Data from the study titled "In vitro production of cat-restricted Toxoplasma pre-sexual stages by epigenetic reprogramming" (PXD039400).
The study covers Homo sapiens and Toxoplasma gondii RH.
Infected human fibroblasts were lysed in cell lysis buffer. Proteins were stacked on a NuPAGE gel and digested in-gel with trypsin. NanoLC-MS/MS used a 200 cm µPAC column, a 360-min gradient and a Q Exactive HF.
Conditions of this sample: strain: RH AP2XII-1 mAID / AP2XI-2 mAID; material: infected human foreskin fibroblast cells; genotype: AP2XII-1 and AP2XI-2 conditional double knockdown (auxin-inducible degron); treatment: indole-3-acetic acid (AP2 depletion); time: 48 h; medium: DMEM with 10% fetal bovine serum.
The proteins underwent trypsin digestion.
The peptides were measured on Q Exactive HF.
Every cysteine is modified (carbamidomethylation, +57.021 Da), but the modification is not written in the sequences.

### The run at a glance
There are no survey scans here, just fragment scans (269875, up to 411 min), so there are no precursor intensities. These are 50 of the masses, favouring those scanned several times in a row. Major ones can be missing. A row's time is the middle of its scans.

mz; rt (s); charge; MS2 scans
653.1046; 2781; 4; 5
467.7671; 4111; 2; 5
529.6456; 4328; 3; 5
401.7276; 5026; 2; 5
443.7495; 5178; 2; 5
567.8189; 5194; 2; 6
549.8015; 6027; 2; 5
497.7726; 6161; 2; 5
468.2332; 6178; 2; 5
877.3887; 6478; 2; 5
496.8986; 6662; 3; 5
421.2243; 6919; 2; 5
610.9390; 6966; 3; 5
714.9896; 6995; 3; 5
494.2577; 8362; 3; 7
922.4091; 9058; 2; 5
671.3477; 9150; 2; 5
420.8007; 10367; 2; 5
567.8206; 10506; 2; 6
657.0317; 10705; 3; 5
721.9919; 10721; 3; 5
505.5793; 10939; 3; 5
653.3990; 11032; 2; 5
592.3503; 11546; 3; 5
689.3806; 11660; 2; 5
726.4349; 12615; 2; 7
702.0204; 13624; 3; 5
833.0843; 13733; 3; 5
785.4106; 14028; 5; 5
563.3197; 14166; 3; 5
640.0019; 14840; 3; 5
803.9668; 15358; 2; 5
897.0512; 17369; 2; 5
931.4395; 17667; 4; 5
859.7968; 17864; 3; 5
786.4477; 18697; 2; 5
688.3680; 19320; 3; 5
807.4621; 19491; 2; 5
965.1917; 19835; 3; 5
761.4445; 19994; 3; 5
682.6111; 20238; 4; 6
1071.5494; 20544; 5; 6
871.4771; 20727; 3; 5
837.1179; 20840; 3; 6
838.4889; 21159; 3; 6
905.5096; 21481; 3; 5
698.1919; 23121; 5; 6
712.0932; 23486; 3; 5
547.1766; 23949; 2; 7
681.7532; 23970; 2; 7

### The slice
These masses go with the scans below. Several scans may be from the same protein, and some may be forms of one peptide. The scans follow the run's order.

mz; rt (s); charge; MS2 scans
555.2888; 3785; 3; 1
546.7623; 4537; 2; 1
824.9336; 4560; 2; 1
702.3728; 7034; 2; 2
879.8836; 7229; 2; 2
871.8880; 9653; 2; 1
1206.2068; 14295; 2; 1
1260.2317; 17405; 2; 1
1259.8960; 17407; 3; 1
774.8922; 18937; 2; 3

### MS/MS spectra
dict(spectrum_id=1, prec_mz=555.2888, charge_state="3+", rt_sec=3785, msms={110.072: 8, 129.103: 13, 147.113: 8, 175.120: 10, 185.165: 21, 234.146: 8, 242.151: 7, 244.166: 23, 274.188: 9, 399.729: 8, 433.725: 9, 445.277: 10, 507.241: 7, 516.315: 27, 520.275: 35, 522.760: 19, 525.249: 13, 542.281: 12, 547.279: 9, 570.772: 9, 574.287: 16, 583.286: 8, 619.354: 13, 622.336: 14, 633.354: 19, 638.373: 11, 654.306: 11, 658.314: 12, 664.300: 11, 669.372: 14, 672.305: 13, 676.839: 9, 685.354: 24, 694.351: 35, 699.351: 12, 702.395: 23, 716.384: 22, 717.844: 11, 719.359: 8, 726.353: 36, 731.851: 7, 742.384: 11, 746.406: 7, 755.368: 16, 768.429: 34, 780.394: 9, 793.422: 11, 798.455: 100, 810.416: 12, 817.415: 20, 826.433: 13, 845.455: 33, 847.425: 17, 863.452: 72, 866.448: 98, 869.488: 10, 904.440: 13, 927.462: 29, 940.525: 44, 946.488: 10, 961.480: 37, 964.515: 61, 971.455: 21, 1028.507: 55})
Interpretation: VLTANHTFM[Oxidation]LGTQSK, 0.99
Source protein: Eukaryotic porin domain-containing protein (BN1205_071460, B6KRZ3, Toxoplasma gondii)
Fragment matches:
- 110.072: imm(H)
- 129.103: y1-H2O
- 147.113: y1
- 185.165: a2
- 234.146: y2
- 433.725: b8-H2O++
- 520.275: y5
- 574.287: y10-H2O++
- 583.286: y10++
- 633.354: y6
- 694.351: y13-CH4SO++
- 717.844: y13-NH3++
- 726.353: y13++
- 780.394: y7
- 866.448: b8-H2O
- 927.462: y8
- 964.515: y9-CH4SO
- 1028.507: y9

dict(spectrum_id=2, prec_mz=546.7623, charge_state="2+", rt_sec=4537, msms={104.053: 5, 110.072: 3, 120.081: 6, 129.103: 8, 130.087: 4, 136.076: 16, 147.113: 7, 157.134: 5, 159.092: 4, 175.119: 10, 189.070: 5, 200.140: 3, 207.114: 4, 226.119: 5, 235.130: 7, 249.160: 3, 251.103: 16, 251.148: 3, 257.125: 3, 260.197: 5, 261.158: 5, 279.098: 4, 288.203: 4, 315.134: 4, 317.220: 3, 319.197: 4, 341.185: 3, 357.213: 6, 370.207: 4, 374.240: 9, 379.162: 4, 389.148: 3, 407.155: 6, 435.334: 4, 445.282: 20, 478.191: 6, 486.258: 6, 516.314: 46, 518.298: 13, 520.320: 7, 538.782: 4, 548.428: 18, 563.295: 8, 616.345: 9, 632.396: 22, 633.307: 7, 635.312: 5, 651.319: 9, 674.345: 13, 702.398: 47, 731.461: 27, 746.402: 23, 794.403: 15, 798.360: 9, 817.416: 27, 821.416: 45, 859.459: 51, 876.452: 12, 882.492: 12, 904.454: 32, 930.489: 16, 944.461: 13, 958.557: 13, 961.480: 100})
Interpretation: MGSDWAANLK, 0.99
Source protein: Eukaryotic porin domain-containing protein (BN1205_071460, B6KRZ3, Toxoplasma gondii)
Fragment matches:
- 104.053: imm(M)
- 129.103: y1-H2O
- 130.087: y1-NH3
- 147.113: y1
- 159.092: imm(W)
- 189.070: b2
- 257.125: internal AAN
- 260.197: y2
- 357.213: y3-NH3
- 370.207: internal AANL
- 374.240: y3
- 389.148: internal SDW
- 445.282: y4
- 516.314: y5
- 702.398: y6
- 817.416: y7
- 904.454: y8
- 961.480: y9

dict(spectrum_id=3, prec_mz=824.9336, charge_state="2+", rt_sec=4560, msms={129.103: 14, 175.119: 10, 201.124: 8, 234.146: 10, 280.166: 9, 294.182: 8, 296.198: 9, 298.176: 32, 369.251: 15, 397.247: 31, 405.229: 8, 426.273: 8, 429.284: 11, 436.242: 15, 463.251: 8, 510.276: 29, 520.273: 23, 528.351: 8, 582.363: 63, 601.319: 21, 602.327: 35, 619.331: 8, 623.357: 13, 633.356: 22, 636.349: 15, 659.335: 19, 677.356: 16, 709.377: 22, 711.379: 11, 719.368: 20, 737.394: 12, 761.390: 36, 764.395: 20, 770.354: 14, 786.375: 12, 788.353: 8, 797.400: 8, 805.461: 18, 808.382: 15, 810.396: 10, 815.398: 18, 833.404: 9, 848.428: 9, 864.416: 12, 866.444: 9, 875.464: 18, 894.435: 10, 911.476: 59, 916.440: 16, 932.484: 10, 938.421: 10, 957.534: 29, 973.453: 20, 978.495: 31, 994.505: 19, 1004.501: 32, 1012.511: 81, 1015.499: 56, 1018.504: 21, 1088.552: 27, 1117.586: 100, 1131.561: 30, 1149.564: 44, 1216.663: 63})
Interpretation: VLTANHTFMLGTQSK via the M+1 peak, 0.99
Source protein: Eukaryotic porin domain-containing protein (BN1205_071460, B6KRZ3, Toxoplasma gondii)
Fragment matches:
- 129.103: y1-H2O
- 234.146: y2
- 296.198: b3-H2O
- 463.251: y4
- 520.273: y5
- 619.331: b6-NH3
- 633.356: y6
- 636.349: b6
- 737.394: b7
- 764.395: y7
- 866.444: b8-H2O
- 894.435: y8-NH3
- 911.476: y8
- 994.505: y9-H2O
- 1012.511: y9
- 1015.499: b9
- 1131.561: y10-H2O
- 1149.564: y10

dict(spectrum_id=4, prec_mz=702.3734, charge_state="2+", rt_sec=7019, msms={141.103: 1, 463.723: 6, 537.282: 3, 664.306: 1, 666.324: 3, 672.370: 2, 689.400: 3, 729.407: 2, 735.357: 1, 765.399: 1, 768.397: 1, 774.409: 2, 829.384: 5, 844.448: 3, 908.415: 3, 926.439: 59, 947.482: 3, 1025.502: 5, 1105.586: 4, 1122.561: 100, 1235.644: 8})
Interpretation: APIPVPYEQFSR, 0.99
Source protein: Eukaryotic porin domain-containing protein (BN1205_071460, B6KRZ3, Toxoplasma gondii)
Fragment matches:
- 141.103: a2
- 463.723: y7++
- 537.282: y4
- 666.324: y5
- 829.384: y6
- 926.439: y7
- 1025.502: y8
- 1122.561: y9
- 1235.644: y10

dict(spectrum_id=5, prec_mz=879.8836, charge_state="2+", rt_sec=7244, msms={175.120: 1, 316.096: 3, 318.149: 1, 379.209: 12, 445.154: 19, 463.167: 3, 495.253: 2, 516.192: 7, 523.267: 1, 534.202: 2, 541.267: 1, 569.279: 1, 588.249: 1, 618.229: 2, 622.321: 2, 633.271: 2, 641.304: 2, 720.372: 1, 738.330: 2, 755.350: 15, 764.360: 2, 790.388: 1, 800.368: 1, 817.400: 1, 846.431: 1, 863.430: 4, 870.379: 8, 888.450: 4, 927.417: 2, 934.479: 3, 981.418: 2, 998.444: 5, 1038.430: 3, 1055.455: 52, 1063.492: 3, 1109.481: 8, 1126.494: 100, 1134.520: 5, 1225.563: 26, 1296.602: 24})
Interpretation: EWM[Oxidation]AVAGQDNFDGFR, 0.99
Source protein: Eukaryotic porin domain-containing protein (BN1205_071460, B6KRZ3, Toxoplasma gondii)
Fragment matches:
- 175.120: y1
- 318.149: internal M[Oxidation]AV
- 379.209: y3
- 445.154: b3-H2O
- 463.167: b3
- 516.192: b4-H2O
- 534.202: b4
- 633.271: b5
- 641.304: y5
- 738.330: y6-NH3
- 755.350: y6
- 870.379: y7
- 981.418: y8-NH3
- 998.444: y8
- 1038.430: y9-NH3
- 1055.455: y9
- 1126.494: y10
- 1225.563: y11
- 1296.602: y12

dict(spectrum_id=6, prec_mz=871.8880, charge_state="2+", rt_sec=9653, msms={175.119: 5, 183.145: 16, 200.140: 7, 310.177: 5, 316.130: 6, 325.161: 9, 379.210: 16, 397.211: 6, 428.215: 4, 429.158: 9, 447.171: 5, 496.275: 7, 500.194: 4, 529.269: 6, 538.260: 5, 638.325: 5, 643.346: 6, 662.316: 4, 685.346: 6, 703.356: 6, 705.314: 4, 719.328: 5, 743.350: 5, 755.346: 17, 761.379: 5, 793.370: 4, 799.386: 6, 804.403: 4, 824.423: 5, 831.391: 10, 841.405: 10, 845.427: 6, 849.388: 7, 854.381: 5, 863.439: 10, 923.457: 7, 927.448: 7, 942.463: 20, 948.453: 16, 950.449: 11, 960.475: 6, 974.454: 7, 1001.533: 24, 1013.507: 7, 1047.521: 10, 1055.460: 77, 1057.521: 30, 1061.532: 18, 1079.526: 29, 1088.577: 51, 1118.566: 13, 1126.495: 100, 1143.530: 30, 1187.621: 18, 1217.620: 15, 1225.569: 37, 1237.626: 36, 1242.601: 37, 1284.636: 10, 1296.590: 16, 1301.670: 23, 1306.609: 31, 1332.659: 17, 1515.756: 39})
Relative to scan 5, the neutral mass is about 15.99 Da lighter. Shared peaks include that scan's y1, y3, y6, y9, y10, y11 and y12. Shifted by that mass: that scan's b3 to 447.171.
Interpretation: EWMAVAGQDNFDGFR, 0.99
Source protein: Eukaryotic porin domain-containing protein (BN1205_071460, B6KRZ3, Toxoplasma gondii)
Fragment matches:
- 175.119: y1
- 316.130: b2
- 379.210: y3
- 429.158: b3-H2O
- 447.171: b3
- 500.194: b4-H2O
- 705.314: y13-H2O++
- 755.346: y6
- 1055.460: y9
- 1126.495: y10
- 1225.569: y11
- 1296.590: y12

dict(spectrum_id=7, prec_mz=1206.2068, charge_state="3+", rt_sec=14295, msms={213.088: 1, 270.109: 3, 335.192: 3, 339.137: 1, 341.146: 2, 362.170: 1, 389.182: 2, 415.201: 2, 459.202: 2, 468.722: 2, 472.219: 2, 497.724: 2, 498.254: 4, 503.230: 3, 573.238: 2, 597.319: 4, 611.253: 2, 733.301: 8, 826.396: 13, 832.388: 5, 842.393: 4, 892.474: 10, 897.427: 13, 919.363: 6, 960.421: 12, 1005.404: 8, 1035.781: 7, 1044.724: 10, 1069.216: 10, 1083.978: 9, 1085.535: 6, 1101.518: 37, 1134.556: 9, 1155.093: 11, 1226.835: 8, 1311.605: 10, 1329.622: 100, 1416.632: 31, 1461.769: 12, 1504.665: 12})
Interpretation: YGFNENNTVTCQIGVGPDFSSPMGFANDVYSTK, 0.90
Source protein: Eukaryotic porin domain-containing protein (BN1205_071460, B6KRZ3, Toxoplasma gondii)
Fragment matches:
- 213.088: internal PD
- 270.109: internal GPD
- 335.192: y3
- 459.202: internal CQIG
- 498.254: y4
- 503.230: internal TCQI
- 597.319: y5
- 611.253: b5
- 826.396: y7
- 897.427: y8
- 960.421: y18++
- 1101.518: y10
- 1311.605: y12-H2O
- 1329.622: y12
- 1416.632: y13

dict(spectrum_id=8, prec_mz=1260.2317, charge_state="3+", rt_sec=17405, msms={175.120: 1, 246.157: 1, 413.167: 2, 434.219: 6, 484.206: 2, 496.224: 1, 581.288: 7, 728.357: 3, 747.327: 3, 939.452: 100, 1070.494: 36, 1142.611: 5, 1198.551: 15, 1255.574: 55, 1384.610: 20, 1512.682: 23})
Interpretation: EGGCSYSFGPTLVIGEPDEAAQQEGQMPNFFGMAR via the M+1 peak, 0.90
Source protein: Eukaryotic porin domain-containing protein (BN1205_071460, B6KRZ3, Toxoplasma gondii)
Fragment matches:
- 175.120: y1
- 246.157: y2
- 413.167: internal PDEA
- 434.219: y4
- 484.206: internal PDEAA
- 581.288: y5
- 728.357: y6
- 939.452: y8
- 1070.494: y9
- 1198.551: y10
- 1255.574: y11
- 1384.610: y12
- 1512.682: y13

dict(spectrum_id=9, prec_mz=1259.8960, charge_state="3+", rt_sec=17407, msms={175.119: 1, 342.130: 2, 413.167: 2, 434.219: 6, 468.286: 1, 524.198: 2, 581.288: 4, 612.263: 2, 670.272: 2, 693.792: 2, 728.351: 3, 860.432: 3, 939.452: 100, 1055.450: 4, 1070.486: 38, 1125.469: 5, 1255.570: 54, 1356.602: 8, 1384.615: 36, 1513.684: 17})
Interpretation: EGGCSYSFGPTLVIGEPDEAAQQEGQMPNFFGMAR, 0.60; none of these, 0.40
Source protein: Eukaryotic porin domain-containing protein (BN1205_071460, B6KRZ3, Toxoplasma gondii), if the peptide is right
Fragment matches:
- 175.119: y1
- 342.130: internal EPD
- 413.167: internal PDEA
- 434.219: y4
- 581.288: y5
- 612.263: internal PDEAAQ
- 728.351: y6
- 939.452: y8
- 1070.486: y9
- 1255.570: y11
- 1384.615: y12

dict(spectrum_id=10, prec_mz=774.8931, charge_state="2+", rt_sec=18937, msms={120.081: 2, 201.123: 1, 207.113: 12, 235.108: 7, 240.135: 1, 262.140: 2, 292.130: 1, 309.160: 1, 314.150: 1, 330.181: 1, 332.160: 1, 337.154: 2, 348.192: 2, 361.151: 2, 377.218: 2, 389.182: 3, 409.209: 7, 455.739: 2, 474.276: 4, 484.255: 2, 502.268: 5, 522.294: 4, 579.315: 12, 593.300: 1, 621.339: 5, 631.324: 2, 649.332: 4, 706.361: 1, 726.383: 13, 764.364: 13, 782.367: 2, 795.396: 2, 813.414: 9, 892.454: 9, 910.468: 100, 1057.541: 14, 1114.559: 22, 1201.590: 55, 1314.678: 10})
Interpretation: SFLSGFPSFGLFDK, 0.99
Source protein: Eukaryotic porin domain-containing protein (BN1205_071460, B6KRZ3, Toxoplasma gondii)
Fragment matches:
- 120.081: imm(F)
- 201.123: internal LS
- 207.113: a2
- 235.108: b2
- 262.140: y2
- 292.130: internal SGF
- 314.150: internal FPS-H2O
- 330.181: b3-H2O
- 332.160: internal FPS
- 348.192: b3
- 389.182: internal SGFP
- 409.209: y3
- 455.739: y8++
- 502.268: internal PSFGL
- 522.294: y4
- 579.315: y5
- 649.332: y12-NH3++
- 726.383: y6
- 813.414: y7
- 892.454: y8-H2O
- 910.468: y8
- 1057.541: y9
- 1114.559: y10
- 1201.590: y11
- 1314.678: y12

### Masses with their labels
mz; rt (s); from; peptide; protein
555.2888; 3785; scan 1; VLTANHTFM[Oxidation]LGTQSK; Eukaryotic porin domain-containing protein (B6KRZ3)
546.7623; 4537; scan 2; MGSDWAANLK; Eukaryotic porin domain-containing protein (B6KRZ3)
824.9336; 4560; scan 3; VLTANHTFMLGTQSK via the M+1 peak; Eukaryotic porin domain-containing protein (B6KRZ3)
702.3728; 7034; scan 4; APIPVPYEQFSR; Eukaryotic porin domain-containing protein (B6KRZ3)
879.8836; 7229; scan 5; EWM[Oxidation]AVAGQDNFDGFR; Eukaryotic porin domain-containing protein (B6KRZ3)
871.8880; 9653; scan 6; EWMAVAGQDNFDGFR; Eukaryotic porin domain-containing protein (B6KRZ3)
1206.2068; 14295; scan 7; YGFNENNTVTCQIGVGPDFSSPMGFANDVYSTK; Eukaryotic porin domain-containing protein (B6KRZ3)
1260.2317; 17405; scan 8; EGGCSYSFGPTLVIGEPDEAAQQEGQMPNFFGMAR via the M+1 peak; Eukaryotic porin domain-containing protein (B6KRZ3)
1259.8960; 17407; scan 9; EGGCSYSFGPTLVIGEPDEAAQQEGQMPNFFGMAR (uncertain); Eukaryotic porin domain-containing protein (B6KRZ3), if the peptide is right
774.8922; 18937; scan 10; SFLSGFPSFGLFDK; Eukaryotic porin domain-containing protein (B6KRZ3)

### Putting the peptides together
- Scans 1, 2, 3, 4, 5, 6, 7, 8 and 10: 7 peptides of Eukaryotic porin domain-containing protein (BN1205_071460, B6KRZ3, Toxoplasma gondii). These scans cover residues 61-74, 155-181, 191-240, 286-295 and 339-371 of its 466 residues. Scan 9 may belong here too.